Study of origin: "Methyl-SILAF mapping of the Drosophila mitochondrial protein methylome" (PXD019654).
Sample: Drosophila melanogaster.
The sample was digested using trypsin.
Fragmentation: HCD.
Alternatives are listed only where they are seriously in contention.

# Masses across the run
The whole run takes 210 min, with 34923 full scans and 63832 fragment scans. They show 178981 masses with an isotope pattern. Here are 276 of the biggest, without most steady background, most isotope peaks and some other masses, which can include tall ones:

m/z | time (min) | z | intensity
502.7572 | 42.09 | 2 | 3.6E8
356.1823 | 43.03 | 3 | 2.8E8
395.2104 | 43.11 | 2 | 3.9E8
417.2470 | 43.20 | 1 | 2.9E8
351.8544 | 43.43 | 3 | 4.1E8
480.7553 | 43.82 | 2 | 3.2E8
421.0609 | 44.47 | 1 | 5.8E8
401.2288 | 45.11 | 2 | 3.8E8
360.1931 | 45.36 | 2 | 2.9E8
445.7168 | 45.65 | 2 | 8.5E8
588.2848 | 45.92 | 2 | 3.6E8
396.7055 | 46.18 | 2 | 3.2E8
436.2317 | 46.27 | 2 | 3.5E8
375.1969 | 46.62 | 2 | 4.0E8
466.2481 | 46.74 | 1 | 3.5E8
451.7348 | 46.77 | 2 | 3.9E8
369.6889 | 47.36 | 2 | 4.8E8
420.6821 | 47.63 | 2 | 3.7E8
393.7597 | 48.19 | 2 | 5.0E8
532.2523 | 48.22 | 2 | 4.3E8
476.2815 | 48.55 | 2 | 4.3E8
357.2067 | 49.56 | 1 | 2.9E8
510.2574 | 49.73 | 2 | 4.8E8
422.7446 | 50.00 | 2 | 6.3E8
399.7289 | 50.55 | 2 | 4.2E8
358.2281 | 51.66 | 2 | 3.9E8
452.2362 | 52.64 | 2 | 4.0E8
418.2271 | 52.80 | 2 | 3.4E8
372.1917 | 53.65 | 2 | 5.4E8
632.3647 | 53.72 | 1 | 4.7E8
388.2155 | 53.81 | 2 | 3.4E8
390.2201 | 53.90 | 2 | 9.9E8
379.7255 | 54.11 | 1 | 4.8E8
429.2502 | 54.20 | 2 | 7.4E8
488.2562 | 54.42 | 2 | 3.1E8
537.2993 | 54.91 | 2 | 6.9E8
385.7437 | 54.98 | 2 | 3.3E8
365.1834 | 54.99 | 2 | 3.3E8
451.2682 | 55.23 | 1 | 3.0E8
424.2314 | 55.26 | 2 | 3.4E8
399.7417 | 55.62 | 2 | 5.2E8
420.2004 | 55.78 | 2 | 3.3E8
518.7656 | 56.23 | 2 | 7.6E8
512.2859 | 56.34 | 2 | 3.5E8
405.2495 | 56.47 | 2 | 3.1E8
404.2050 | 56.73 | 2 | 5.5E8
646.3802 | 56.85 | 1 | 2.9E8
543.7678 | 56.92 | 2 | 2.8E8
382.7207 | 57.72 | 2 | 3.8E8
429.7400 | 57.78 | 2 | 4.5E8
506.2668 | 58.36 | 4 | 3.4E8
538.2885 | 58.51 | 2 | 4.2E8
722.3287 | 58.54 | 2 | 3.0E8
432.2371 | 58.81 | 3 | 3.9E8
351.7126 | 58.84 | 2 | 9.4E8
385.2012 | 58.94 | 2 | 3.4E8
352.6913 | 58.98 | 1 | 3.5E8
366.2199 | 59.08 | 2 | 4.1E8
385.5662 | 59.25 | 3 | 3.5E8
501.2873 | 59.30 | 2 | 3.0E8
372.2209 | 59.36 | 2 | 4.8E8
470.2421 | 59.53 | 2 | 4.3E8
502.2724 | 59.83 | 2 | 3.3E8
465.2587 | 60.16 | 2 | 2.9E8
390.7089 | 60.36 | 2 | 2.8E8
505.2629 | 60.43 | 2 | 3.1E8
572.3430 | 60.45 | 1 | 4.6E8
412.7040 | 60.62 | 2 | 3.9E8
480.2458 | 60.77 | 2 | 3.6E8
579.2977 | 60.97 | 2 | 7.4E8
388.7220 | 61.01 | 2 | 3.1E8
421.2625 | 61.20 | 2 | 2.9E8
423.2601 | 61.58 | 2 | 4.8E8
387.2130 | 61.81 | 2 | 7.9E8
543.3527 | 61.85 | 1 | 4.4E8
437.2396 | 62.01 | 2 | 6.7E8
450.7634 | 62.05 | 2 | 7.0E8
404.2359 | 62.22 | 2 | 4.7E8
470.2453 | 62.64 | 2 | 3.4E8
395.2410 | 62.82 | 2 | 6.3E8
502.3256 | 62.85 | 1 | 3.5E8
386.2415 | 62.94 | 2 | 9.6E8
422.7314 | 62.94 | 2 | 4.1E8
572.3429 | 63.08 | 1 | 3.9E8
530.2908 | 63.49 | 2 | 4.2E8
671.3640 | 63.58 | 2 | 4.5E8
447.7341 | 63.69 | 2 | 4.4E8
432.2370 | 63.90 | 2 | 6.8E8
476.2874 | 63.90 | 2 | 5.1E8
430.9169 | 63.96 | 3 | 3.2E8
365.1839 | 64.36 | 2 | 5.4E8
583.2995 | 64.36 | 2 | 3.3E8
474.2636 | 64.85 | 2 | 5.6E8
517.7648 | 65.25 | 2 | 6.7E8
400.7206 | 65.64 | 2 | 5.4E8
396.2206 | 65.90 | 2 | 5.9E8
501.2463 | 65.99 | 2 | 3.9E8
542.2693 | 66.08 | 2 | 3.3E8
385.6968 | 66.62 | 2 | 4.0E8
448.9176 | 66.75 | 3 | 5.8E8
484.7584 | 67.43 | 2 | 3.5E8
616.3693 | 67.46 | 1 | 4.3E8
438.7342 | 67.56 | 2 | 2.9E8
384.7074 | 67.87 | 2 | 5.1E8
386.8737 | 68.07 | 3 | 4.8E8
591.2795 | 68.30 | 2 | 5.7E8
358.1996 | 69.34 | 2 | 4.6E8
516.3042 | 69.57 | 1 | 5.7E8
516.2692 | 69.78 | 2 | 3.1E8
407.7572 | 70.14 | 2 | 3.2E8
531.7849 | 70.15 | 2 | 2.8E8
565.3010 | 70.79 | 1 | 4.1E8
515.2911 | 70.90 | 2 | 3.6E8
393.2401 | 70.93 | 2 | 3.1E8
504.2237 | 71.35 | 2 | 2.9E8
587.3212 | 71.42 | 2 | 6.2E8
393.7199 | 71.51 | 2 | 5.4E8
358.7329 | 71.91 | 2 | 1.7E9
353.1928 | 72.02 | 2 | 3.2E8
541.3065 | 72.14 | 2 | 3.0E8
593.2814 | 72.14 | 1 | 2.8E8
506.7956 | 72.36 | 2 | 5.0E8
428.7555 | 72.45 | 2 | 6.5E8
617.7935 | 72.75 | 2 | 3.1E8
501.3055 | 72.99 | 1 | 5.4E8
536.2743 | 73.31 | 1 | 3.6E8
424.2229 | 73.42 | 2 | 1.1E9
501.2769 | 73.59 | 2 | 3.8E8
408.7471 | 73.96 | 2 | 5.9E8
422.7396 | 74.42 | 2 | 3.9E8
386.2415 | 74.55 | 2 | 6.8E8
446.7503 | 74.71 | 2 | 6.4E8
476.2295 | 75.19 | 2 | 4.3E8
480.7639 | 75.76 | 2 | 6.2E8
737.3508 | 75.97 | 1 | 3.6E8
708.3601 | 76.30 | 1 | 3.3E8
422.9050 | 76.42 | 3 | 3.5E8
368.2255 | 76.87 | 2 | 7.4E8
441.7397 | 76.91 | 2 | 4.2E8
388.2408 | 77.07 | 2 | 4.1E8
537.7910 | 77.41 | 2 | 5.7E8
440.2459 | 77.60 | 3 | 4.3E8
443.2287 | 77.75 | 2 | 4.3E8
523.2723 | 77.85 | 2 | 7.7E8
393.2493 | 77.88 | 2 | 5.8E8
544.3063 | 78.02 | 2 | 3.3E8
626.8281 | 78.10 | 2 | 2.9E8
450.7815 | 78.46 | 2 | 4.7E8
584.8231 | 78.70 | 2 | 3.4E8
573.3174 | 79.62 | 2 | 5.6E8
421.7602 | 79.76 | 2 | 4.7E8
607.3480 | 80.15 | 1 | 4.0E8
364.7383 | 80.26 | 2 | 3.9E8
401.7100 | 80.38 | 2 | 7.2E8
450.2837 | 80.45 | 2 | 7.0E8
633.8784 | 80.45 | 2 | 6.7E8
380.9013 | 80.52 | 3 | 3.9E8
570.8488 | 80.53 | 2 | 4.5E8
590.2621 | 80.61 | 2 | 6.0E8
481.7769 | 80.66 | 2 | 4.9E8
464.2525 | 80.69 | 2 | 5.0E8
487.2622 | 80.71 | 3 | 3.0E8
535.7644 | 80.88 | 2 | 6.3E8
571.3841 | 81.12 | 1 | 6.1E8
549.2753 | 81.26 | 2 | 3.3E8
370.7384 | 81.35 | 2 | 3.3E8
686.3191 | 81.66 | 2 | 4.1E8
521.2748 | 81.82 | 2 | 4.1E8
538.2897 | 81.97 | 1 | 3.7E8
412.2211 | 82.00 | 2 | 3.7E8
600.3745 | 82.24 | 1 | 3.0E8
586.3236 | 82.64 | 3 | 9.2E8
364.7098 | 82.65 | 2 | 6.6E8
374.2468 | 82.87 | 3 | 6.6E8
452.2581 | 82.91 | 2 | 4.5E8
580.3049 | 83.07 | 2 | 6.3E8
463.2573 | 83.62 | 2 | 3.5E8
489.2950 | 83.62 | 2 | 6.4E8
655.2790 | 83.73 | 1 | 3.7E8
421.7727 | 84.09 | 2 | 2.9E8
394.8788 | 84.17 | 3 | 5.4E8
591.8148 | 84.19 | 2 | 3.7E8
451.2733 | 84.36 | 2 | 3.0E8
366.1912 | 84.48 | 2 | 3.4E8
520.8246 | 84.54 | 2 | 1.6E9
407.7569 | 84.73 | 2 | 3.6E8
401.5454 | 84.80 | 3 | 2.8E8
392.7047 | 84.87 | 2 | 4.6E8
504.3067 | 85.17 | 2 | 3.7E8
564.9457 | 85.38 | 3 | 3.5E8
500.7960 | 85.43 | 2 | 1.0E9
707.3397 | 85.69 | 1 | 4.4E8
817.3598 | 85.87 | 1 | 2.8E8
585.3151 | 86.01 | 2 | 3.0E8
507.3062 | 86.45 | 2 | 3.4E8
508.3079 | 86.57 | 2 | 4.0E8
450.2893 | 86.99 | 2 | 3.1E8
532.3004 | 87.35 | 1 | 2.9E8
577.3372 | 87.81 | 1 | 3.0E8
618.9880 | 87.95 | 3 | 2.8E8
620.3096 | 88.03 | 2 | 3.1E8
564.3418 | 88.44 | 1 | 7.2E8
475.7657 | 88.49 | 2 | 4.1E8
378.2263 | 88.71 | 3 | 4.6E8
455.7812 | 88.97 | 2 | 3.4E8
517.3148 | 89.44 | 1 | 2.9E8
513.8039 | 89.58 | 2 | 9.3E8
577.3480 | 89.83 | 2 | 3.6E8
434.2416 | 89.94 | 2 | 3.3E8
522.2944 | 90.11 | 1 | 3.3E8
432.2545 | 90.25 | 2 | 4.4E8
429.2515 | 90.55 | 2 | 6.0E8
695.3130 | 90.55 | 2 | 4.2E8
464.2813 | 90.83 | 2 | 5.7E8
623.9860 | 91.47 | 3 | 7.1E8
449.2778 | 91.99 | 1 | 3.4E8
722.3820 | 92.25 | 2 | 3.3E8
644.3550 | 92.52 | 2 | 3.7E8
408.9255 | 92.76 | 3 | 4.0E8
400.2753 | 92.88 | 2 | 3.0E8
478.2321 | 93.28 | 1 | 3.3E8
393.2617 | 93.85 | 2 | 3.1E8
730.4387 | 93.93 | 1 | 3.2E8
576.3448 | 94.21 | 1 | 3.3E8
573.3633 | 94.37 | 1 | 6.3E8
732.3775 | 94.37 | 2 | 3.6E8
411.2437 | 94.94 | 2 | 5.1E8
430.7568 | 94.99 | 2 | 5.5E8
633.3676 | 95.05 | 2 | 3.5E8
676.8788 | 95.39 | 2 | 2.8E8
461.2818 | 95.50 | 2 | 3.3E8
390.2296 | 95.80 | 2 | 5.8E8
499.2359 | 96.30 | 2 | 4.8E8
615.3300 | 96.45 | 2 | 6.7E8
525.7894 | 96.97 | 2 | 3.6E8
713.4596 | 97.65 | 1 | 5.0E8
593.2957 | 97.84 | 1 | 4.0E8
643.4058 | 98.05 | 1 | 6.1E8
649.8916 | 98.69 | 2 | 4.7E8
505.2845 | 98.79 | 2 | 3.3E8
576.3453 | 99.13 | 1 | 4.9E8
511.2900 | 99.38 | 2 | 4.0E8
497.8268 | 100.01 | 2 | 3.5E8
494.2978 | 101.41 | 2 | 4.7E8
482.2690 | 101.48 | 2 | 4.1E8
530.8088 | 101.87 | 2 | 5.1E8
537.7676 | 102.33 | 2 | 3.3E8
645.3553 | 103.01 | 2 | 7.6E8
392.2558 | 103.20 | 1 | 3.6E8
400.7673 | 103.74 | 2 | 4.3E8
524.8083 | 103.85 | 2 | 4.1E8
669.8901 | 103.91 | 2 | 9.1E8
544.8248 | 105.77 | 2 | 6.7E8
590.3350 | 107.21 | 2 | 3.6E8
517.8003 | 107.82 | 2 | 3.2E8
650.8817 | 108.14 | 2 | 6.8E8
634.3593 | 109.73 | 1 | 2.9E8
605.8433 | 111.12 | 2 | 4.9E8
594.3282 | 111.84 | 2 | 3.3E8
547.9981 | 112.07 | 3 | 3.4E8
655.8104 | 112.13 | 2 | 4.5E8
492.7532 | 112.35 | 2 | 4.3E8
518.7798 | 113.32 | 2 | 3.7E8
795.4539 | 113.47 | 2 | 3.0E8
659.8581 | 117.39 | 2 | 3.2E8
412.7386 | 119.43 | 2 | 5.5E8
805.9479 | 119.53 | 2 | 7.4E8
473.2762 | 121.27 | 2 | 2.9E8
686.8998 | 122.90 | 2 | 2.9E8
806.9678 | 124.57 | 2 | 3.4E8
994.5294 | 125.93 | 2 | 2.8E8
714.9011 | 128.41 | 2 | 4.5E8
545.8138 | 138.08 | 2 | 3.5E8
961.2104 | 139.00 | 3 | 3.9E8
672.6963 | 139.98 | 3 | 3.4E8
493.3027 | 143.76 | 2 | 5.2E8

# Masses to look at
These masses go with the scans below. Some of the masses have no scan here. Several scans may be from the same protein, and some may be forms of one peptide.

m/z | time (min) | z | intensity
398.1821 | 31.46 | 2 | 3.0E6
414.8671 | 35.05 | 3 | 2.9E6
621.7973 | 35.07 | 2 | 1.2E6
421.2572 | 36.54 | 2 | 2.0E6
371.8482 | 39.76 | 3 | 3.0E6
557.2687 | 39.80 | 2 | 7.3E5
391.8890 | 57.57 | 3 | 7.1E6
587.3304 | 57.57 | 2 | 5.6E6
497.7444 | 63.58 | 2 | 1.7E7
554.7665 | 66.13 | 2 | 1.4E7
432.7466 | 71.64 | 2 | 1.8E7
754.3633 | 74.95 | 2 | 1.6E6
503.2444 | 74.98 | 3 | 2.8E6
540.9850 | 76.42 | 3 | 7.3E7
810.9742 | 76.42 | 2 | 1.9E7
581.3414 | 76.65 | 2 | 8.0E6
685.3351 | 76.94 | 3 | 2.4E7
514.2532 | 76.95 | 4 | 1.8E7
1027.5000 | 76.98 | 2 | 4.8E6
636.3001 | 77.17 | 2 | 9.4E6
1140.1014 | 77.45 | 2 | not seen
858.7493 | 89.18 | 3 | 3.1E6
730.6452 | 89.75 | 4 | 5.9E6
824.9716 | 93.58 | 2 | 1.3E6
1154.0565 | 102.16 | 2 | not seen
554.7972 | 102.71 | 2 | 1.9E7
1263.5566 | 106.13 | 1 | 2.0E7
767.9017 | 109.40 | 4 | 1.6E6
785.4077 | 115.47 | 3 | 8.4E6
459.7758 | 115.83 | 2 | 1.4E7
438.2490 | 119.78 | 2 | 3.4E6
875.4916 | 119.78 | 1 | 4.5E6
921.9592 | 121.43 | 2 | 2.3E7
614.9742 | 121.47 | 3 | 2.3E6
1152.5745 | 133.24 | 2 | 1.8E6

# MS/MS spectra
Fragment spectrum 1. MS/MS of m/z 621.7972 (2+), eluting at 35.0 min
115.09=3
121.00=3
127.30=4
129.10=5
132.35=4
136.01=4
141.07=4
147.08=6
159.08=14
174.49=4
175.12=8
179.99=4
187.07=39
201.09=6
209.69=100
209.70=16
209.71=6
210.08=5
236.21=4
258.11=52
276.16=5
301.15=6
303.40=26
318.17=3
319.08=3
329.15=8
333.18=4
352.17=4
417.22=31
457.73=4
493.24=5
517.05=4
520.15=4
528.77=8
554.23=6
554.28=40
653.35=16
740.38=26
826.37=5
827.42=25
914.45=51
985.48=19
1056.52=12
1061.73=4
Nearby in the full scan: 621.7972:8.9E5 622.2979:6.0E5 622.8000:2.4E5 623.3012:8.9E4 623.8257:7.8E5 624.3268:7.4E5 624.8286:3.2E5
Assignments: 159.08 -> a2, 175.12 -> y1, 187.07 -> b2, 201.09 -> int(EA), 258.11 -> b3, 301.15 -> a4, 329.15 -> b4, 417.22 -> y4, 457.73 -> y9++, 493.24 -> y10++, 528.77 -> y11++, 554.28 -> y5, 653.35 -> y6, 740.38 -> y7, 826.37 -> b9, 827.42 -> y8, 914.45 -> y9, 985.48 -> y10, 1056.52 -> y11
Candidate: GEAASSSVHGANR
Conf.: confident
Alternative assignments: n/a
From: Succinate dehydrogenase [ubiquinone] flavoprotein subunit, mitochondrial (SdhA, Q94523)

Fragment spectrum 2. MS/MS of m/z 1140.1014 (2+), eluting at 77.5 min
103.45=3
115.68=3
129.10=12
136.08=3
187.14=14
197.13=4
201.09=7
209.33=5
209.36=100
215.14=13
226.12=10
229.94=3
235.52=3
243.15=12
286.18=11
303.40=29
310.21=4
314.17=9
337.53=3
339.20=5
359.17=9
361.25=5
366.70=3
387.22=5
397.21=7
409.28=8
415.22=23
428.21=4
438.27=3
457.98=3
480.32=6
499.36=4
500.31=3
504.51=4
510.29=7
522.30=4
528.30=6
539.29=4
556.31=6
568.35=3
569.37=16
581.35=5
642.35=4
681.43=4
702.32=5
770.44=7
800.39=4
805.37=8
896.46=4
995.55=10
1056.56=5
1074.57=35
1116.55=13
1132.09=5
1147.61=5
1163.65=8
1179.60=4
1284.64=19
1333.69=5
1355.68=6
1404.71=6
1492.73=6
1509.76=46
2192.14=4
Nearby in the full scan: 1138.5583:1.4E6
Assignments: 187.14 -> a2, 197.13 -> b2-H2O, 201.09 -> int(AE), 215.14 -> b2, 226.12 -> int(PGA), 243.15 -> int(NK), 286.18 -> b3, 314.17 -> int(IAE), 387.22 -> a4, 397.21 -> b4-H2O, 415.22 -> b4, 428.21 -> int(AELN), 500.31 -> a5, 510.29 -> b5-H2O, 528.30 -> b5, 642.35 -> b6, 770.44 -> b7, 805.37 -> y8, 995.55 -> b10, 1116.55 -> y11, 1163.65 -> b12, 1284.64 -> y13, 1355.68 -> y14, 1492.73 -> y16-NH3, 1509.76 -> y16
Candidate: TIAELNKPGAPAPTLKENAGEAS
Conf.: fairly confident
Alternative assignments: n/a
From: Succinate dehydrogenase [ubiquinone] flavoprotein subunit, mitochondrial (SdhA, Q94523)

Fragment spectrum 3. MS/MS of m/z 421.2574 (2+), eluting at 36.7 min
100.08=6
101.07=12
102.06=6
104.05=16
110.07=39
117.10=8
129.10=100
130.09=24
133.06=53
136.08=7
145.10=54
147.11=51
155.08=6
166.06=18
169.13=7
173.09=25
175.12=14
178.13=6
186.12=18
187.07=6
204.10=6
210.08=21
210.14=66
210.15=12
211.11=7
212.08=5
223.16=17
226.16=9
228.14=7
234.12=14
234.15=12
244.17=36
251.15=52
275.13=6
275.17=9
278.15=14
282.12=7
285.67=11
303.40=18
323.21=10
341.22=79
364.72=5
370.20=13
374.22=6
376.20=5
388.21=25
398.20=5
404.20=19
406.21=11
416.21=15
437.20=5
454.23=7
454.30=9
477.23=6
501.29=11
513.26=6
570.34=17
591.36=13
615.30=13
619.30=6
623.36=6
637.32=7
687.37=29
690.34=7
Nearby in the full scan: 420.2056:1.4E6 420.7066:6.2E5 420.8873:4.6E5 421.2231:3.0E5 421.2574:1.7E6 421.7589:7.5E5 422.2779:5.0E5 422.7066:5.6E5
Assignments: 110.07 -> immonium H, 129.10 -> y1-H2O, 130.09 -> y1-NH3, 147.11 -> y1, 223.16 -> a2, 226.16 -> y2-H2O, 244.17 -> y2, 251.15 -> b2, 323.21 -> y3-H2O, 341.22 -> y3, 364.72 -> y6++, 370.20 -> b3-H2O, 388.21 -> b3, 454.30 -> y4, 501.29 -> b4, 591.36 -> y5
Candidate: LHHLPPK
Conf.: confident
Alternative assignments: n/a
From: Succinate dehydrogenase [ubiquinone] flavoprotein subunit, mitochondrial (SdhA, Q94523)

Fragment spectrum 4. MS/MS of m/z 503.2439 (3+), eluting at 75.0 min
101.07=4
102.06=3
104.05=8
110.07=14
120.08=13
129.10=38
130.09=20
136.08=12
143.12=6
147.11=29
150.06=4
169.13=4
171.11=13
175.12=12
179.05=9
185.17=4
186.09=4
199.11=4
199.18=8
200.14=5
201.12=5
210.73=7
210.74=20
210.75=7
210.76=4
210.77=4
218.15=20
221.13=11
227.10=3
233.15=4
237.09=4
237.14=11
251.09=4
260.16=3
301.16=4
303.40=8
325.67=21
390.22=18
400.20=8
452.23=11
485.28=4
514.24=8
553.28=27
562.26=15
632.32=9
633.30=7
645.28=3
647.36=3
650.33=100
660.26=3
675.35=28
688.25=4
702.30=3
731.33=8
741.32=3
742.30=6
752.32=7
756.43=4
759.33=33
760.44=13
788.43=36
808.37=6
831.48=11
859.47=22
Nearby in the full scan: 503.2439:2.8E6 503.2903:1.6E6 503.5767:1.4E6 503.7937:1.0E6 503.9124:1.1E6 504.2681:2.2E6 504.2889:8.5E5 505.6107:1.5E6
Assignments: 104.05 -> immonium M, 110.07 -> immonium H, 136.08 -> immonium Y, 175.12 -> y1, 237.14 -> b2, 325.67 -> y5++, 400.20 -> b3, 452.23 -> y3, 514.24 -> b4, 553.28 -> y4, 632.32 -> y5-H2O, 633.30 -> y5-NH3, 645.28 -> b5, 650.33 -> y5, 702.30 -> b6, 731.33 -> a7, 741.32 -> b7-H2O, 742.30 -> b7-NH3, 759.33 -> b7
Candidate: VHYNMGGVPTNYR
Conf.: confident
Alternative assignments: n/a
From: Succinate dehydrogenase [ubiquinone] flavoprotein subunit, mitochondrial (SdhA, Q94523)

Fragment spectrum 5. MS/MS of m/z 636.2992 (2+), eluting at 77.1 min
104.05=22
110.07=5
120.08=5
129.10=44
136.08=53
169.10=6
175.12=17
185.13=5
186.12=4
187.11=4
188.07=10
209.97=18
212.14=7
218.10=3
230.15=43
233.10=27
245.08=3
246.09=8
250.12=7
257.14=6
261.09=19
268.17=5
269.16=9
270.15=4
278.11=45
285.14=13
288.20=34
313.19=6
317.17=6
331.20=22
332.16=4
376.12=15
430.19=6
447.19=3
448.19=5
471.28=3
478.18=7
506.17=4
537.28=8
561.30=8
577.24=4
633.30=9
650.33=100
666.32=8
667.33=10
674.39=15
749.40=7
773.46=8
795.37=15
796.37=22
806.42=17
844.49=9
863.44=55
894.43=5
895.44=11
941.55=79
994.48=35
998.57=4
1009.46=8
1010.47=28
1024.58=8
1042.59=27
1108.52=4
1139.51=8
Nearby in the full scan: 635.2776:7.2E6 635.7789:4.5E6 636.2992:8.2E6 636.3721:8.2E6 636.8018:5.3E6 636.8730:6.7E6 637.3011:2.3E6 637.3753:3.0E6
Against scan 4, the neutral mass is about 236.13 Da lighter. Shared peaks include that scan's y1 and y5. Moved by the same mass: that scan's b4 to 278.11 (b2 here).
Assignments: 104.05 -> immonium M, 136.08 -> immonium Y, 175.12 -> y1, 246.09 -> int(MGG), 250.12 -> a2, 261.09 -> b2-NH3, 278.11 -> b2, 506.17 -> b5-NH3, 633.30 -> y5-NH3, 650.33 -> y5, 749.40 -> y6, 806.42 -> y7, 863.44 -> y8, 994.48 -> y9, 1108.52 -> y10
Candidate: YNMGGVPTNYR
Conf.: confident
Alternative assignments: n/a
From: Succinate dehydrogenase [ubiquinone] flavoprotein subunit, mitochondrial (SdhA, Q94523)

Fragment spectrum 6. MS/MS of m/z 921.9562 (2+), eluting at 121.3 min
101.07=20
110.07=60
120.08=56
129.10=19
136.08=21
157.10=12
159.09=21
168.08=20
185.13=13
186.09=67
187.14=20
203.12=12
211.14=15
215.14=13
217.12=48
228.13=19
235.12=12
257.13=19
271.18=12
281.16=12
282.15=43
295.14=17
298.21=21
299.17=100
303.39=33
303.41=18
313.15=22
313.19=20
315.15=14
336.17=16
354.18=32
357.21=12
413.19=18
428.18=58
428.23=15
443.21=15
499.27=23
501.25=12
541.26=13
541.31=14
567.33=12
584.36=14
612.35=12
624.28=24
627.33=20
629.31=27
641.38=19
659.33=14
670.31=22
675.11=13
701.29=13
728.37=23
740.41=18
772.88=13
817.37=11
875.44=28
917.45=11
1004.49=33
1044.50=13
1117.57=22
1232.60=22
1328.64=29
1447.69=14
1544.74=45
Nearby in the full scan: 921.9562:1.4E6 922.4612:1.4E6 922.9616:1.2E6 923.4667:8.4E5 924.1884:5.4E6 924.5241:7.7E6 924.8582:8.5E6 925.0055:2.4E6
Assignments: 101.07 -> a1, 110.07 -> immonium H, 120.08 -> immonium F, 168.08 -> b2-H2O, 186.09 -> b2, 211.14 -> int(LP), 217.12 -> y2, 228.13 -> int(VQ), 235.12 -> int(HP), 271.18 -> a3, 281.16 -> b3-H2O, 282.15 -> b3-NH3, 295.14 -> int(PSQ-H2O), 299.17 -> b3, 313.15 -> int(PSQ), 336.17 -> y3-H2O, 354.18 -> y3, 413.19 -> int(QFH), 428.18 -> int(PSQD), 501.25 -> y4, 541.26 -> int(PSQDL), 629.31 -> y5, 670.31 -> int(PSQDLE), 728.37 -> y6, 772.88 -> y13++, 875.44 -> y7, 1004.49 -> y8, 1117.57 -> y9, 1232.60 -> y10, 1447.69 -> y12, 1544.74 -> y13
Candidate: QGLPSQDLEFVQFHPT
Conf.: confident
Alternative assignments: n/a
From: Succinate dehydrogenase [ubiquinone] flavoprotein subunit, mitochondrial (SdhA, Q94523)

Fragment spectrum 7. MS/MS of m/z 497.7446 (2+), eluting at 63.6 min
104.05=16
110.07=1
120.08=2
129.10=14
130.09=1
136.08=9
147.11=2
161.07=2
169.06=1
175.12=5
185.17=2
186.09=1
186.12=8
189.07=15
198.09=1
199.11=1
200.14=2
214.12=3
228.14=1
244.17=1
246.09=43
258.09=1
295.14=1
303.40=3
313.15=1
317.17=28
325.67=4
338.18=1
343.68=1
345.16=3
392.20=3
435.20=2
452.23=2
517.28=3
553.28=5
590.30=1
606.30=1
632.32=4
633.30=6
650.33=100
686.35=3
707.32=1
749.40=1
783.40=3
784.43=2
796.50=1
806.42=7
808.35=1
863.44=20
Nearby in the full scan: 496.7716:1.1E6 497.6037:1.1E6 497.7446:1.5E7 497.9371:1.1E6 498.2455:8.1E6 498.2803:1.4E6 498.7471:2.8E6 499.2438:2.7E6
Against scan 5, the neutral mass is about 277.11 Da lighter. The peaks in common include scan 5's y1, y5, y6, y7 and y8.
Assignments: 104.05 -> immonium M, 136.08 -> immonium Y, 161.07 -> a2, 175.12 -> y1, 189.07 -> b2, 199.11 -> int(PT), 214.12 -> int(GGV), 246.09 -> b3, 295.14 -> int(PTN-H2O), 313.15 -> int(PTN), 317.17 -> a4, 325.67 -> y5++, 338.18 -> y2, 345.16 -> b4, 435.20 -> y3-NH3, 452.23 -> y3, 553.28 -> y4, 632.32 -> y5-H2O, 633.30 -> y5-NH3, 650.33 -> y5, 749.40 -> y6, 806.42 -> y7, 863.44 -> y8
Candidate: MGGVPTNYR
Conf.: confident
Alternative assignments: n/a
From: Succinate dehydrogenase [ubiquinone] flavoprotein subunit, mitochondrial (SdhA, Q94523)

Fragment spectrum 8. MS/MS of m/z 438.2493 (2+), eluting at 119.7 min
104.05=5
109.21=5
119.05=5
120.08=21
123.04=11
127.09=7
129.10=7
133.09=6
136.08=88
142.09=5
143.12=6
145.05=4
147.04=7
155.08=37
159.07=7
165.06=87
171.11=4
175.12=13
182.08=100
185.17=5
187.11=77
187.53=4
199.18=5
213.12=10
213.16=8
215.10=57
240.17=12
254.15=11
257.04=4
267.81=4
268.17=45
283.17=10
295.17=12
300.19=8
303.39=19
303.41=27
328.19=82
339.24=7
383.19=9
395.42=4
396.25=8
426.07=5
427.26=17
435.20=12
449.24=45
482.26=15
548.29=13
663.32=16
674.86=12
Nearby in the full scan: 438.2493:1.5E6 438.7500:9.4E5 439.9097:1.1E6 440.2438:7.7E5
Assignments: 127.09 -> int(PG-CO), 136.08 -> immonium Y, 143.12 -> int(GL-CO), 155.08 -> int(PG), 171.11 -> int(GL), 182.08 -> y1, 185.17 -> int(VI-CO), 187.11 -> a2, 213.16 -> int(VI), 215.10 -> b2, 254.15 -> int(VPG), 268.17 -> int(PGL), 295.17 -> y2, 300.19 -> a3, 328.19 -> b3, 427.26 -> b4, 449.24 -> y4
Candidate: DVIVPGLY
Conf.: fairly confident
Alternative assignments: n/a
From: Succinate dehydrogenase [ubiquinone] flavoprotein subunit, mitochondrial (SdhA, Q94523)

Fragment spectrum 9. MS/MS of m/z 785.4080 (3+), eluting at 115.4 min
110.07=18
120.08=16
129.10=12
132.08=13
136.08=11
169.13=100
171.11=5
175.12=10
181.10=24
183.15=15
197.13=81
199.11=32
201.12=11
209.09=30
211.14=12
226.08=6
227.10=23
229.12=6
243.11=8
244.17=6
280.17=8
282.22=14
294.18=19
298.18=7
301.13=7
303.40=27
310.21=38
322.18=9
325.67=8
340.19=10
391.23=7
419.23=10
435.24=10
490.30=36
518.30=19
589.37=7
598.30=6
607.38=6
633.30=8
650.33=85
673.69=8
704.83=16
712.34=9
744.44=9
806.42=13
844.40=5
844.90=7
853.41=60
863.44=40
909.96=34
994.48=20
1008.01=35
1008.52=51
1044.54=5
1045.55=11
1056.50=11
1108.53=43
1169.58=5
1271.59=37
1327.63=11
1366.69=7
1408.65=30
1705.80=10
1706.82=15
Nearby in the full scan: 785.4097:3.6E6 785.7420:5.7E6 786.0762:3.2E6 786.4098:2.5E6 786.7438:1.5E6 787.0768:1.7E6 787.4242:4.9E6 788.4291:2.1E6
Against scan 4, the neutral mass is about 846.49 Da heavier. Shared peaks include that scan's y1, y5 and y5++.
Assignments: 110.07 -> immonium H, 136.08 -> immonium Y, 169.13 -> int(PV-CO), 175.12 -> y1, 183.15 -> int(PI-CO), 197.13 -> int(PV), 199.11 -> a2, 201.12 -> int(TV), 209.09 -> b2-H2O, 211.14 -> int(PI), 227.10 -> b2, 280.17 -> int(PTV-H2O), 298.18 -> int(PTV), 301.13 -> int(HY), 310.21 -> int(IPV), 322.18 -> b3-H2O, 325.67 -> y5++, 340.19 -> b3, 419.23 -> b4-H2O, 435.24 -> int(PTVH), 518.30 -> b5-H2O, 598.30 -> int(PTVHY), 607.38 -> int(PVLPTV), 633.30 -> y5-NH3, 650.33 -> y5, 704.83 -> y12++, 712.34 -> int(PTVHYN), 806.42 -> y7, 844.90 -> y15-NH3++, 853.41 -> y15++, 863.44 -> y8, 909.96 -> y16++, 994.48 -> y9, 1008.01 -> y18++, 1008.52 -> y18++ iso1, 1108.53 -> y10, 1271.59 -> y11, 1408.65 -> y12, 1705.80 -> y15
Candidate: EPIPVLPTVHYNMGGVPTNYR
Conf.: confident
Alternative assignments: n/a
From: Succinate dehydrogenase [ubiquinone] flavoprotein subunit, mitochondrial (SdhA, Q94523)

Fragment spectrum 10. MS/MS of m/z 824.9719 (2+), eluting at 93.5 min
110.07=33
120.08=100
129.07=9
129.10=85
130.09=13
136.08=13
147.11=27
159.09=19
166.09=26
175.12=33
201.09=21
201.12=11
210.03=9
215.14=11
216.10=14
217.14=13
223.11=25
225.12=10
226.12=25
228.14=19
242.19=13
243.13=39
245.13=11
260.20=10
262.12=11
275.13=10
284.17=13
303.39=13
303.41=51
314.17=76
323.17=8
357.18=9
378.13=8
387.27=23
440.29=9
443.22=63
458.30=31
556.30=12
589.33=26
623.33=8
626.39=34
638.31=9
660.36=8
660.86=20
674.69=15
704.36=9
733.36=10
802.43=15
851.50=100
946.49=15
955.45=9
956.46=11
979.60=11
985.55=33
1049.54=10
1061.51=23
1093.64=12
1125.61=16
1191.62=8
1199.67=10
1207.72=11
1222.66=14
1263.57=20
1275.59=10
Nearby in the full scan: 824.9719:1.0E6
Assignments: 129.10 -> y1-H2O, 130.09 -> y1-NH3, 147.11 -> y1, 215.14 -> a2, 225.12 -> b2-H2O, 226.12 -> int(PGA), 242.19 -> y2-H2O, 243.13 -> b2, 260.20 -> y2, 314.17 -> b3, 323.17 -> int(PGAP), 357.18 -> int(ELN), 440.29 -> y4-H2O, 443.22 -> b4, 458.30 -> y4, 556.30 -> b5, 626.39 -> y6, 851.50 -> y9, 979.60 -> y10, 1093.64 -> y11
Candidate: [Formyl]-TIAELNKPGAPAPTLK
Conf.: fairly confident
Alternative assignments: n/a
From: Succinate dehydrogenase [ubiquinone] flavoprotein subunit, mitochondrial (SdhA, Q94523)

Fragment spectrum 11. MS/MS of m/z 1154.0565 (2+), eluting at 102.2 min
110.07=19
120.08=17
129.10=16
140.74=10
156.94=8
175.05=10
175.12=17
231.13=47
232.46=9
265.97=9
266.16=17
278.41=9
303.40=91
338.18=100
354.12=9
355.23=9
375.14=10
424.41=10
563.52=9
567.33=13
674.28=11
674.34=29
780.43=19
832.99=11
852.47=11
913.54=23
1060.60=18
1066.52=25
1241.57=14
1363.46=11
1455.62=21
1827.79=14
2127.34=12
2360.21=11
Assignments: 110.07 -> immonium H, 175.12 -> y1, 266.16 -> b2, 338.18 -> y2, 567.33 -> b5, 780.43 -> y6, 852.47 -> b7, 1066.52 -> y9, 1241.57 -> b10, 1455.62 -> y12, 1827.79 -> y15
Candidate: KHTLSWVC[Carbamidomethyl]NDNGDITLDYR
Conf.: fairly confident
Alternative assignments: n/a
From: Succinate dehydrogenase [ubiquinone] flavoprotein subunit, mitochondrial (SdhA, Q94523)

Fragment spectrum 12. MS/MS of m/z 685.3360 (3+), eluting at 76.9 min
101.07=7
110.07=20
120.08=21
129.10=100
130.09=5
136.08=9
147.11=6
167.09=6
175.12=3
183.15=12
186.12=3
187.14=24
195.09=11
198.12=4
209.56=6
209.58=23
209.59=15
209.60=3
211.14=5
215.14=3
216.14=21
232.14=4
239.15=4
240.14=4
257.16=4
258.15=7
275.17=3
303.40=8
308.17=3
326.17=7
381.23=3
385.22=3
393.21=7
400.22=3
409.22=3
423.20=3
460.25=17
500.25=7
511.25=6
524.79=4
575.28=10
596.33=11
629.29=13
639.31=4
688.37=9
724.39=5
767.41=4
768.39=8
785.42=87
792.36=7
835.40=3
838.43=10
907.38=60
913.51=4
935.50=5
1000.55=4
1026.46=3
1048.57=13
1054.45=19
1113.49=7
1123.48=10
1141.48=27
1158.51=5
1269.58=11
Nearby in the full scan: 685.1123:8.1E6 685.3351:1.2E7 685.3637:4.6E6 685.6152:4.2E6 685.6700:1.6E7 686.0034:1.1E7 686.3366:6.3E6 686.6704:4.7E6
Assignments: 101.07 -> immonium Q, 120.08 -> immonium F, 129.10 -> y1-H2O, 130.09 -> y1-NH3, 136.08 -> immonium Y, 147.11 -> y1, 183.15 -> int(PL-CO), 198.12 -> int(SK-H2O), 211.14 -> int(PL), 216.14 -> int(SK), 239.15 -> b2-NH3, 257.16 -> y2-H2O, 258.15 -> y2-NH3, 275.17 -> y2, 326.17 -> int(PLD), 385.22 -> b3, 393.21 -> y7++, 460.25 -> y4, 500.25 -> b4, 511.25 -> int(PLDGQ), 575.28 -> y5, 629.29 -> b5, 639.31 -> int(PLDGQQ), 688.37 -> y6, 767.41 -> y7-H2O, 768.39 -> y7-NH3, 785.42 -> y7, 792.36 -> b6, 835.40 -> y14++, 907.38 -> b7, 913.51 -> y8, 1000.55 -> y9, 1026.46 -> a8, 1054.45 -> b8, 1113.49 -> a9, 1123.48 -> b9-H2O, 1141.48 -> b9, 1269.58 -> b10
Candidate: VREDEYDFSKPLDGQQK
Conf.: confident
Alternative assignments: n/a
From: Succinate dehydrogenase [ubiquinone] flavoprotein subunit, mitochondrial (SdhA, Q94523)

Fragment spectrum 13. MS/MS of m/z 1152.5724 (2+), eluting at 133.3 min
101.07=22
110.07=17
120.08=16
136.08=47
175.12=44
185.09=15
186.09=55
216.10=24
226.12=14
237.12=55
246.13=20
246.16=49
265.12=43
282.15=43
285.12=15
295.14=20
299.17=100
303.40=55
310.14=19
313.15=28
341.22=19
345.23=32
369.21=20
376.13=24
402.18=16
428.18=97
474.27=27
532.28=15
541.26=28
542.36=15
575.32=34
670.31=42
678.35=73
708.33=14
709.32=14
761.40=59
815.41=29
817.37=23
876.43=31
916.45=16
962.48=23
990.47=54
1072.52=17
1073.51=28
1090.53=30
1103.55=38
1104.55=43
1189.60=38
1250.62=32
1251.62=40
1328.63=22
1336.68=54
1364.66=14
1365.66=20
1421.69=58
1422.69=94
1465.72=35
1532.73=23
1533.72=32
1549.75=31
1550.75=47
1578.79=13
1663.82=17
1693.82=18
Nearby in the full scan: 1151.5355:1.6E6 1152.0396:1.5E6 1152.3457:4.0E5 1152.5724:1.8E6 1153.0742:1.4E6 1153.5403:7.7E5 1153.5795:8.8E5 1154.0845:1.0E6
Relative to scan 6, the neutral mass is about 461.23 Da heavier. Recurring here: scan 6's b2 and b3. Moved by the same mass: scan 6's y2 to 678.35 (y7 here), y3 to 815.41 (y8 here), y4 to 962.48 (y9 here), y5 to 1090.53 (y10 here), y6 to 1189.60 (y11 here).
Assignments: 101.07 -> a1, 110.07 -> immonium H, 120.08 -> immonium F, 136.08 -> immonium Y, 186.09 -> b2, 282.15 -> b3-NH3, 295.14 -> int(PSQ-H2O), 299.17 -> b3, 310.14 -> y3, 313.15 -> int(PSQ), 369.21 -> int(PTGI), 428.18 -> int(PSQD), 532.28 -> int(PTGIY), 541.26 -> int(PSQDL), 670.31 -> int(PSQDLE), 678.35 -> y7, 708.33 -> b7-H2O, 709.32 -> b7-NH3, 815.41 -> y8, 962.48 -> y9, 1072.52 -> y10-H2O, 1073.51 -> y10-NH3, 1090.53 -> y10, 1189.60 -> y11, 1336.68 -> y12, 1465.72 -> y13, 1578.79 -> y14, 1693.82 -> y15
Candidate: QGLPSQDLEFVQFHPTGIYGA
Conf.: confident
Alternative assignments: n/a
From: Succinate dehydrogenase [ubiquinone] flavoprotein subunit, mitochondrial (SdhA, Q94523)

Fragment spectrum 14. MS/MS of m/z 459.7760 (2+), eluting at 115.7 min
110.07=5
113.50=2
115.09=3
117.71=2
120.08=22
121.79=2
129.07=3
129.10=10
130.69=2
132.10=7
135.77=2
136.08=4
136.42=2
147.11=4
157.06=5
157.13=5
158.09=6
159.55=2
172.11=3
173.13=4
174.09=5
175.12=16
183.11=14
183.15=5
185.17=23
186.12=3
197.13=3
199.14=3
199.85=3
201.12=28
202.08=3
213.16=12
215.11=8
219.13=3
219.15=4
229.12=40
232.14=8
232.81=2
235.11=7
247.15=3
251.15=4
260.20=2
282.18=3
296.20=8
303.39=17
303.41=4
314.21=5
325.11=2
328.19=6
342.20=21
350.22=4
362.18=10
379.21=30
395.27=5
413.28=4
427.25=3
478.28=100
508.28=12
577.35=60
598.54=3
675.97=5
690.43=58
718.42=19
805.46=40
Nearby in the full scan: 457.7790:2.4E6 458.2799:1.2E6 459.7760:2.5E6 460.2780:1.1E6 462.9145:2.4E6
Assignments: 120.08 -> immonium F, 158.09 -> y1-NH3, 175.12 -> y1, 185.17 -> int(LV-CO), 199.14 -> int(VV), 201.12 -> a2, 213.16 -> int(LV), 215.11 -> y2-NH3, 219.15 -> int(VF-CO), 229.12 -> b2, 232.14 -> y2, 247.15 -> int(VF), 314.21 -> a3, 328.19 -> int(DLV), 342.20 -> b3, 362.18 -> y3-NH3, 379.21 -> y3, 427.25 -> int(DLVV), 478.28 -> y4, 577.35 -> y5, 690.43 -> y6, 805.46 -> y7
Candidate: LDLVVFGR
Conf.: confident
Alternative assignments: n/a
From: Succinate dehydrogenase [ubiquinone] flavoprotein subunit, mitochondrial (SdhA, Q94523)

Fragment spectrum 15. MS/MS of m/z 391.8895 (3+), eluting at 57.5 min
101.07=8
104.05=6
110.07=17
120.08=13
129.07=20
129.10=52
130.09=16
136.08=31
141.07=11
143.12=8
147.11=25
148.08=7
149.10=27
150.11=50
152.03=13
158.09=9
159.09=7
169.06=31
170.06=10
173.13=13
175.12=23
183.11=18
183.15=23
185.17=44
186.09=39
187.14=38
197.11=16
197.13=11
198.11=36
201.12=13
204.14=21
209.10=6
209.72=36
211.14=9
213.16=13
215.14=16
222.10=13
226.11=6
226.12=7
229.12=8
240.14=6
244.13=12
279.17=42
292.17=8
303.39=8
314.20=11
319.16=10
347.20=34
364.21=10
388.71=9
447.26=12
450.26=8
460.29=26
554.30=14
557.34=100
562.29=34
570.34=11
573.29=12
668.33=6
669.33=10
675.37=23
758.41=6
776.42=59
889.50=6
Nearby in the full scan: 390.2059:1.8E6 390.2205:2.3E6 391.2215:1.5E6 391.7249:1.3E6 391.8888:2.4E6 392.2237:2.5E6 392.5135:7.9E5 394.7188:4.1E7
Assignments: 101.07 -> immonium Q, 129.10 -> y1-H2O, 130.09 -> y1-NH3, 147.11 -> y1, 158.09 -> a2, 169.06 -> b2-NH3, 186.09 -> b2, 204.14 -> y2, 319.16 -> y3, 388.71 -> y7++, 447.26 -> y4, 562.29 -> y5, 675.37 -> y6, 758.41 -> y7-H2O, 776.42 -> y7, 889.50 -> y8
Candidate: GQVITIDKDGK
Conf.: confident
Alternative assignments: n/a
From: Succinate dehydrogenase [ubiquinone] flavoprotein subunit, mitochondrial (SdhA, Q94523)

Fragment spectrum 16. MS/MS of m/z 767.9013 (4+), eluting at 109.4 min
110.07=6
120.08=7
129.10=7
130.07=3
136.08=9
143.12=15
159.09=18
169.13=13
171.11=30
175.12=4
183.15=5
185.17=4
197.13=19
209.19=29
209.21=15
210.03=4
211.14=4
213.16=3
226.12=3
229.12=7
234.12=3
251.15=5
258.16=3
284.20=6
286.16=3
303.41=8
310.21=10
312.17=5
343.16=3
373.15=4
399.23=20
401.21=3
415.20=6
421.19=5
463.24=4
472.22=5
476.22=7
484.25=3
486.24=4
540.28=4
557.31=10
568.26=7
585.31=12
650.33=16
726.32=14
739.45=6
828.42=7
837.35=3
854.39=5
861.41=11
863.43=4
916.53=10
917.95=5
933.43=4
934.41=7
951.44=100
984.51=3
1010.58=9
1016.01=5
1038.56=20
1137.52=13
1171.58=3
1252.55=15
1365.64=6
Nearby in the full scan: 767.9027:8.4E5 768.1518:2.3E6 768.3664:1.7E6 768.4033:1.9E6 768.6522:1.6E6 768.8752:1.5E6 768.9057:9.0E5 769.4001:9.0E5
Against scan 9, this peptide measures about 714.37 Da heavier. The peaks in common include scan 9's y1, y5 and y8.
Assignments: 110.07 -> immonium H, 136.08 -> immonium Y, 175.12 -> y1, 343.16 -> b4, 463.24 -> b9++, 650.33 -> y5, 828.42 -> b8, 861.41 -> y15++, 863.43 -> y8, 917.95 -> y16++, 1016.01 -> y18++, 1038.56 -> b10
Candidate: AGVDVTREPIPVLPTVHYNM[Oxidation]GGVPTNYR
Conf.: fairly confident
Alternative assignments: n/a
From: Succinate dehydrogenase [ubiquinone] flavoprotein subunit, mitochondrial (SdhA, Q94523)

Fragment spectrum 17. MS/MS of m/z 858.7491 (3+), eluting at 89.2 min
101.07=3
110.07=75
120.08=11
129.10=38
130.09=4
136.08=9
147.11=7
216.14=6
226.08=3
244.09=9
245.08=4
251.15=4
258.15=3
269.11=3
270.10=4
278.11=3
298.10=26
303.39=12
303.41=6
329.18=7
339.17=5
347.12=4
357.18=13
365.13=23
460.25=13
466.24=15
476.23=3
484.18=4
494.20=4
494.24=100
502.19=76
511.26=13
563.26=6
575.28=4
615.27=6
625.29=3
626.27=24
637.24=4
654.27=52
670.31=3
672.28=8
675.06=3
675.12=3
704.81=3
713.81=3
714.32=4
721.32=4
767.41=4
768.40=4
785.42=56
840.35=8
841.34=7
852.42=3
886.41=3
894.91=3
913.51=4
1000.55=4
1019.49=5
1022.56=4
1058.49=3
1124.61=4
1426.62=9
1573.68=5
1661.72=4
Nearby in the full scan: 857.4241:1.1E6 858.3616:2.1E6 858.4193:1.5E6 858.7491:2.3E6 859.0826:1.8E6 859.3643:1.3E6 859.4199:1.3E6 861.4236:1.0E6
Assignments: 101.07 -> immonium Q, 120.08 -> immonium F, 129.10 -> y1-H2O, 130.09 -> y1-NH3, 136.08 -> immonium Y, 147.11 -> y1, 245.08 -> b2, 258.15 -> y2-NH3, 460.25 -> y4, 575.28 -> y5, 704.81 -> b11-H2O++, 713.81 -> b11++, 714.32 -> b11++ iso1, 767.41 -> y7-H2O, 768.40 -> y7-NH3, 785.42 -> y7, 852.42 -> precursor-H2O+++, 886.41 -> b14-NH3++, 894.91 -> b14++, 913.51 -> y8, 1000.55 -> y9, 1019.49 -> b8, 1426.62 -> b11, 1573.68 -> b12
Candidate: EDFKVREDEYDFSKPLDGQQK picked at isotope +1
Conf.: fairly confident
Alternative assignments: n/a
From: Succinate dehydrogenase [ubiquinone] flavoprotein subunit, mitochondrial (SdhA, Q94523)

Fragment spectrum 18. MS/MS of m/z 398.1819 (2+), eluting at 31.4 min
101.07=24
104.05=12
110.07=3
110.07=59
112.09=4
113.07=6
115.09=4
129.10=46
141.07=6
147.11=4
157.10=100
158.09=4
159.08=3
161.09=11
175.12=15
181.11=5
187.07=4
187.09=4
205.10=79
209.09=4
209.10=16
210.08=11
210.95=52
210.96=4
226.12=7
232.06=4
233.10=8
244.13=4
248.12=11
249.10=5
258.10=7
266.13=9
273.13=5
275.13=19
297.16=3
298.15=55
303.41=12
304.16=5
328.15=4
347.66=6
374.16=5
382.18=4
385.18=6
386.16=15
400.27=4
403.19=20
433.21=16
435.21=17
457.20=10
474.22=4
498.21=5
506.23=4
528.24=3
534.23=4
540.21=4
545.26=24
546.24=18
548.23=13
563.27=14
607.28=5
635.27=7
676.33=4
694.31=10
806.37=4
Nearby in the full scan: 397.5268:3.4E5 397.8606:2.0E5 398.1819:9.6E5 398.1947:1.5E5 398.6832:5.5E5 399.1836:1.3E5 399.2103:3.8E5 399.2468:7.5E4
Assignments: 101.07 -> immonium Q, 104.05 -> immonium M, 110.07 -> immonium H, 161.09 -> y2, 205.10 -> a2, 233.10 -> b2, 298.15 -> y3, 347.66 -> y6++, 403.19 -> int(QHH), 435.21 -> y4, 474.22 -> int(QHHA), 498.21 -> b4, 534.23 -> int(MQHH), 546.24 -> y5-NH3, 563.27 -> y5, 607.28 -> a5, 635.27 -> b5, 694.31 -> y6
Candidate: TMQHHAA
Conf.: confident
Alternative assignments: n/a
From: Succinate dehydrogenase [ubiquinone] flavoprotein subunit, mitochondrial (SdhA, Q94523)

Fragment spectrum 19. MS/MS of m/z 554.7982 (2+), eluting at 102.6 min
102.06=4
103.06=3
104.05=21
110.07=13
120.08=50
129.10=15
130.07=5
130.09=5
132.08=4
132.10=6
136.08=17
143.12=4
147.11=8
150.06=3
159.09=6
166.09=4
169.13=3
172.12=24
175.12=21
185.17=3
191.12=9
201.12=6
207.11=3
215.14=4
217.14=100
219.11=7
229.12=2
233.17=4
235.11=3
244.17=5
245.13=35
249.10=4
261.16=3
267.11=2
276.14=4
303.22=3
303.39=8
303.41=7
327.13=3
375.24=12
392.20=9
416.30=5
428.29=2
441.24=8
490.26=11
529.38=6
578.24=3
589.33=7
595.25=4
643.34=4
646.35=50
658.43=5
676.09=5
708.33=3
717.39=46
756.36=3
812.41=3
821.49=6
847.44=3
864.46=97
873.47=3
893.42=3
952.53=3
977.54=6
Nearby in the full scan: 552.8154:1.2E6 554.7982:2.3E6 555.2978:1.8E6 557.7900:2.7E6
Assignments: 104.05 -> immonium M, 120.08 -> immonium F, 175.12 -> y1, 191.12 -> int(FA-CO), 201.12 -> int(VT), 217.14 -> a2, 219.11 -> int(FA), 233.17 -> int(IF-CO), 245.13 -> b2, 261.16 -> int(IF), 276.14 -> int(FAG), 375.24 -> y3, 392.20 -> b3, 490.26 -> y4, 589.33 -> y5, 646.35 -> y6, 717.39 -> y7, 847.44 -> y8-NH3, 864.46 -> y8, 977.54 -> y9
Candidate: MIFAGVDVTR
Conf.: confident
Alternative assignments: n/a
From: Succinate dehydrogenase [ubiquinone] flavoprotein subunit, mitochondrial (SdhA, Q94523)

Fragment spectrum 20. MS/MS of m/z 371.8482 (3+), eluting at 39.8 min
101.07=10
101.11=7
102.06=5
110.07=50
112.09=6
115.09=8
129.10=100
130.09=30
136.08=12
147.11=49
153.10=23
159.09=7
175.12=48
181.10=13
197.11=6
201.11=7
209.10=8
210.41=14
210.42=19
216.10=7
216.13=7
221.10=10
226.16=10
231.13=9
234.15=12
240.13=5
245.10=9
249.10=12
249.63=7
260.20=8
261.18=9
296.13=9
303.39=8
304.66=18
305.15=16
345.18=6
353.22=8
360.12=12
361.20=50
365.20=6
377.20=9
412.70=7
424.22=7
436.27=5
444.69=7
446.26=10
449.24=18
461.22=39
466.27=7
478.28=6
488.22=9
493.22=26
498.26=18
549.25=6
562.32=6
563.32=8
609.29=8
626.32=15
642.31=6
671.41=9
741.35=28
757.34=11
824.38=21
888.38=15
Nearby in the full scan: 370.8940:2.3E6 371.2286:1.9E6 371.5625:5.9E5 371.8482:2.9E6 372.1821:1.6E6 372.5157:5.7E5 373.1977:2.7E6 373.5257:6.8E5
Assignments: 101.07 -> immonium Q, 101.11 -> a1, 110.07 -> immonium H, 112.09 -> immonium R-NH3, 159.09 -> immonium W, 175.12 -> y1, 226.16 -> b2, 249.63 -> y3++, 305.15 -> y4-NH3++, 360.12 -> int(PM[Oxidation]D), 361.20 -> y2, 412.70 -> y6-CH4SO++, 424.22 -> b4-CH4SO, 444.69 -> y6++, 461.22 -> y7-CH4SO++, 488.22 -> b4, 493.22 -> y7++, 498.26 -> y3, 609.29 -> y4-NH3, 626.32 -> y4, 741.35 -> y5, 824.38 -> y6-CH4SO, 888.38 -> y6
Candidate: KPM[Oxidation]DQHWR
Conf.: confident
Alternative assignments: n/a
From: Succinate dehydrogenase [ubiquinone] flavoprotein subunit, mitochondrial (SdhA, Q94523)

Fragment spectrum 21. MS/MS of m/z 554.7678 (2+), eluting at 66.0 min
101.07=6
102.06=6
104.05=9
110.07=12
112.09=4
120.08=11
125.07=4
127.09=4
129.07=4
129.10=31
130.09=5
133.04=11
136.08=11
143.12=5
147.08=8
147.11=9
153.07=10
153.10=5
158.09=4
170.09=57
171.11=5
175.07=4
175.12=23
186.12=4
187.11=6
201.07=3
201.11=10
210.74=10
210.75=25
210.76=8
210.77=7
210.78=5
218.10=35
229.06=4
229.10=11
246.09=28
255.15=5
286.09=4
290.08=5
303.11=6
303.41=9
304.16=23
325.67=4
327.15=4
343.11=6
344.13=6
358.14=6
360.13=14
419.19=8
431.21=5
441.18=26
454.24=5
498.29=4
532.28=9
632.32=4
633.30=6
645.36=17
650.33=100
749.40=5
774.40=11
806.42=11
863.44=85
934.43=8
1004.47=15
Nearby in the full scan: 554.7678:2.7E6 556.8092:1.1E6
Against scan 7, this peptide measures about 114.05 Da heavier. Recurring here: scan 7's y1, y5, y5++, y6, y7 and y8. Moved by the same mass: scan 7's b2 to 303.11 (b3 here), b3 to 360.13 (b4 here).
Assignments: 104.05 -> immonium M, 112.09 -> immonium R-NH3, 136.08 -> immonium Y, 158.09 -> y1-NH3, 175.12 -> y1, 218.10 -> a2, 229.06 -> b2-NH3, 246.09 -> b2, 286.09 -> b3-NH3, 303.11 -> b3, 325.67 -> y5++, 343.11 -> b4-NH3, 360.13 -> b4, 632.32 -> y5-H2O, 633.30 -> y5-NH3, 650.33 -> y5, 749.40 -> y6, 806.42 -> y7, 863.44 -> y8
Candidate: NMGGVPTNYR
Conf.: confident
Alternative assignments: n/a
From: Succinate dehydrogenase [ubiquinone] flavoprotein subunit, mitochondrial (SdhA, Q94523)

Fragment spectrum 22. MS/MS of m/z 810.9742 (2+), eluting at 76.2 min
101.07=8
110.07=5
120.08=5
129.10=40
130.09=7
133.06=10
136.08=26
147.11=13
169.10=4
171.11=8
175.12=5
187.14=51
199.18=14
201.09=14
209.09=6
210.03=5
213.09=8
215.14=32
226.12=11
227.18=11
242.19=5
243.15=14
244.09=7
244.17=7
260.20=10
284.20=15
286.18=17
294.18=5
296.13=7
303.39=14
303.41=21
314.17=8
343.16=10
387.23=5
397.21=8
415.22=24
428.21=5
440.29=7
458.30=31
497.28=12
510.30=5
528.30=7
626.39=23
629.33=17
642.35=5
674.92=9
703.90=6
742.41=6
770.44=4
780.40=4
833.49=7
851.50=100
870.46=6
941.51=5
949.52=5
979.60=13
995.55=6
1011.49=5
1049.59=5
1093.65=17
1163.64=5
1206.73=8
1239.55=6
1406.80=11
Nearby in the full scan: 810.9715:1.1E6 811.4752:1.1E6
Compared with scan 10, the neutral mass is about 28.00 Da lighter. Shared peaks include that scan's y1, y2, y4, y6, y9, y10 and y11. Moved by the same mass: that scan's b2 to 215.14, b3 to 286.18, b4 to 415.22, b5 to 528.30.
Assignments: 129.10 -> y1-H2O, 130.09 -> y1-NH3, 147.11 -> y1, 169.10 -> int(AP), 187.14 -> a2, 201.09 -> int(AE), 215.14 -> b2, 226.12 -> int(PGA), 242.19 -> y2-H2O, 243.15 -> int(NK), 260.20 -> y2, 286.18 -> b3, 314.17 -> int(IAE), 387.23 -> a4, 397.21 -> b4-H2O, 415.22 -> b4, 428.21 -> int(AELN), 440.29 -> y4-H2O, 458.30 -> y4, 510.30 -> b5-H2O, 528.30 -> b5, 626.39 -> y6, 642.35 -> b6, 703.90 -> y14++, 770.44 -> b7, 833.49 -> y9-H2O, 851.50 -> y9, 979.60 -> y10, 995.55 -> b10, 1093.65 -> y11, 1163.64 -> b12, 1206.73 -> y12, 1406.80 -> y14
Candidate: TIAELNKPGAPAPTLK
Conf.: confident
Alternative assignments: n/a
From: Succinate dehydrogenase [ubiquinone] flavoprotein subunit, mitochondrial (SdhA, Q94523)

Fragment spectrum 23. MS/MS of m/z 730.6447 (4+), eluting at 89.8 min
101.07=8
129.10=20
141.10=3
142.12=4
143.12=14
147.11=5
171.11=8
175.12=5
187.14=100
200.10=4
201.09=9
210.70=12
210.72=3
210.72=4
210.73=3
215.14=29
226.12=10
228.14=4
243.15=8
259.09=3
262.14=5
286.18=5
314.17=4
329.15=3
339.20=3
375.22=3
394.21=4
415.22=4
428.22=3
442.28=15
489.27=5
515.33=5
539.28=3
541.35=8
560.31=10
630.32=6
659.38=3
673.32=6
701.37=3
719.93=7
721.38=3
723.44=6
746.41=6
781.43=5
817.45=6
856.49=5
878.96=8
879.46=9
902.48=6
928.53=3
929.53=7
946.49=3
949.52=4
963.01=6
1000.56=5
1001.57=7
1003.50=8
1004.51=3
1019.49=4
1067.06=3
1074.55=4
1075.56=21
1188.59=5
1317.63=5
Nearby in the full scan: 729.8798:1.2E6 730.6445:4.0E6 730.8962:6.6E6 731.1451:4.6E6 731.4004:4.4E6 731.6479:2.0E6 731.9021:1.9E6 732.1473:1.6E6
Relative to scan 2, this peptide measures about 640.36 Da heavier. Shared peaks include that scan's b2, b3 and b4.
Assignments: 129.10 -> y1-H2O, 143.12 -> int(VA-CO), 147.11 -> y1, 171.11 -> int(VA), 187.14 -> a2, 201.09 -> int(AE), 215.14 -> b2, 226.12 -> int(PGA), 228.14 -> int(LN), 243.15 -> int(NK), 262.14 -> y2, 286.18 -> b3, 314.17 -> int(IAE), 329.15 -> int(AGEA), 375.22 -> y3, 394.21 -> int(PGAPA), 415.22 -> b4, 428.22 -> int(AELN), 489.27 -> y4, 560.31 -> y5, 659.38 -> y6, 746.41 -> y7, 817.45 -> y8, 878.96 -> y17++, 879.46 -> y17++ iso1, 902.48 -> y27+++, 946.49 -> y9, 963.01 -> y19++, 1074.55 -> y11, 1075.56 -> y22++, 1188.59 -> y12, 1317.63 -> y13
Candidate: TIAELNKPGAPAPTLKENAGEASVANLDK
Conf.: confident
Alternative assignments: n/a
From: Succinate dehydrogenase [ubiquinone] flavoprotein subunit, mitochondrial (SdhA, Q94523)

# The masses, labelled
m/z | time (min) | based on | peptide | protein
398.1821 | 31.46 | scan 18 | TMQHHAA | SdhA
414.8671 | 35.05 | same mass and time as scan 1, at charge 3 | GEAASSSVHGANR | SdhA
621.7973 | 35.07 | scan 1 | GEAASSSVHGANR | SdhA
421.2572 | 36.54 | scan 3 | LHHLPPK | SdhA
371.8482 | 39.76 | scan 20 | KPM[Oxidation]DQHWR | SdhA
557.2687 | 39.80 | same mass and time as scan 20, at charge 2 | KPM[Oxidation]DQHWR | SdhA
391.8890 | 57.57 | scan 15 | GQVITIDKDGK | SdhA
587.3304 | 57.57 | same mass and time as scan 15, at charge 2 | GQVITIDKDGK | SdhA
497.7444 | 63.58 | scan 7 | MGGVPTNYR | SdhA
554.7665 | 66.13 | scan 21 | NMGGVPTNYR | SdhA
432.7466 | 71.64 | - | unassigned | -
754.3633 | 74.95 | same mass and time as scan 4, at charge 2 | VHYNMGGVPTNYR | SdhA
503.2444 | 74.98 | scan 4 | VHYNMGGVPTNYR | SdhA
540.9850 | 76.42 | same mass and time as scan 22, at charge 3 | TIAELNKPGAPAPTLK | SdhA
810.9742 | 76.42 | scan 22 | TIAELNKPGAPAPTLK | SdhA
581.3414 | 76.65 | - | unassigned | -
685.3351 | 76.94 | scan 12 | VREDEYDFSKPLDGQQK | SdhA
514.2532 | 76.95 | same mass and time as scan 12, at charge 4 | VREDEYDFSKPLDGQQK | SdhA
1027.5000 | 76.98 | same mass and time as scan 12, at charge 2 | VREDEYDFSKPLDGQQK | SdhA
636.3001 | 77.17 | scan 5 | YNMGGVPTNYR | SdhA
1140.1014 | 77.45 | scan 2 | TIAELNKPGAPAPTLKENAGEAS | SdhA
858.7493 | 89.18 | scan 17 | EDFKVREDEYDFSKPLDGQQK picked at isotope +1 | SdhA
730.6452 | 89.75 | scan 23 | TIAELNKPGAPAPTLKENAGEASVANLDK | SdhA
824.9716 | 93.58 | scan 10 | [Formyl]-TIAELNKPGAPAPTLK | SdhA
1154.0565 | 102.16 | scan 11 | KHTLSWVC[Carbamidomethyl]NDNGDITLDYR | SdhA
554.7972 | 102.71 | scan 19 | MIFAGVDVTR | SdhA
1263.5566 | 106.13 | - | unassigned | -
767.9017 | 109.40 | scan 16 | AGVDVTREPIPVLPTVHYNM[Oxidation]GGVPTNYR | SdhA
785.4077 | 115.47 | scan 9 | EPIPVLPTVHYNMGGVPTNYR | SdhA
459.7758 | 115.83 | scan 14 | LDLVVFGR | SdhA
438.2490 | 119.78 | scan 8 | DVIVPGLY | SdhA
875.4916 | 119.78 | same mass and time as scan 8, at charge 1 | DVIVPGLY | SdhA
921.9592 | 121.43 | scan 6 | QGLPSQDLEFVQFHPT | SdhA
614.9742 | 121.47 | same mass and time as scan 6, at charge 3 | QGLPSQDLEFVQFHPT | SdhA
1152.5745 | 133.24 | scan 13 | QGLPSQDLEFVQFHPTGIYGA | SdhA

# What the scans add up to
- Scans 1, 2, 3, 4, 5, 6, 7, 8, 9, 10, 11, 12, 13, 14, 15, 16, 17, 18, 19, 20, 21, 22 and 23: 22 peptides of Succinate dehydrogenase [ubiquinone] flavoprotein subunit, mitochondrial (SdhA, Q94523). These scans cover residues 280-300, 365-371, 385-434, 437-449, 456-463, 468-496, 516-522 and 593-640 of its 661 residues.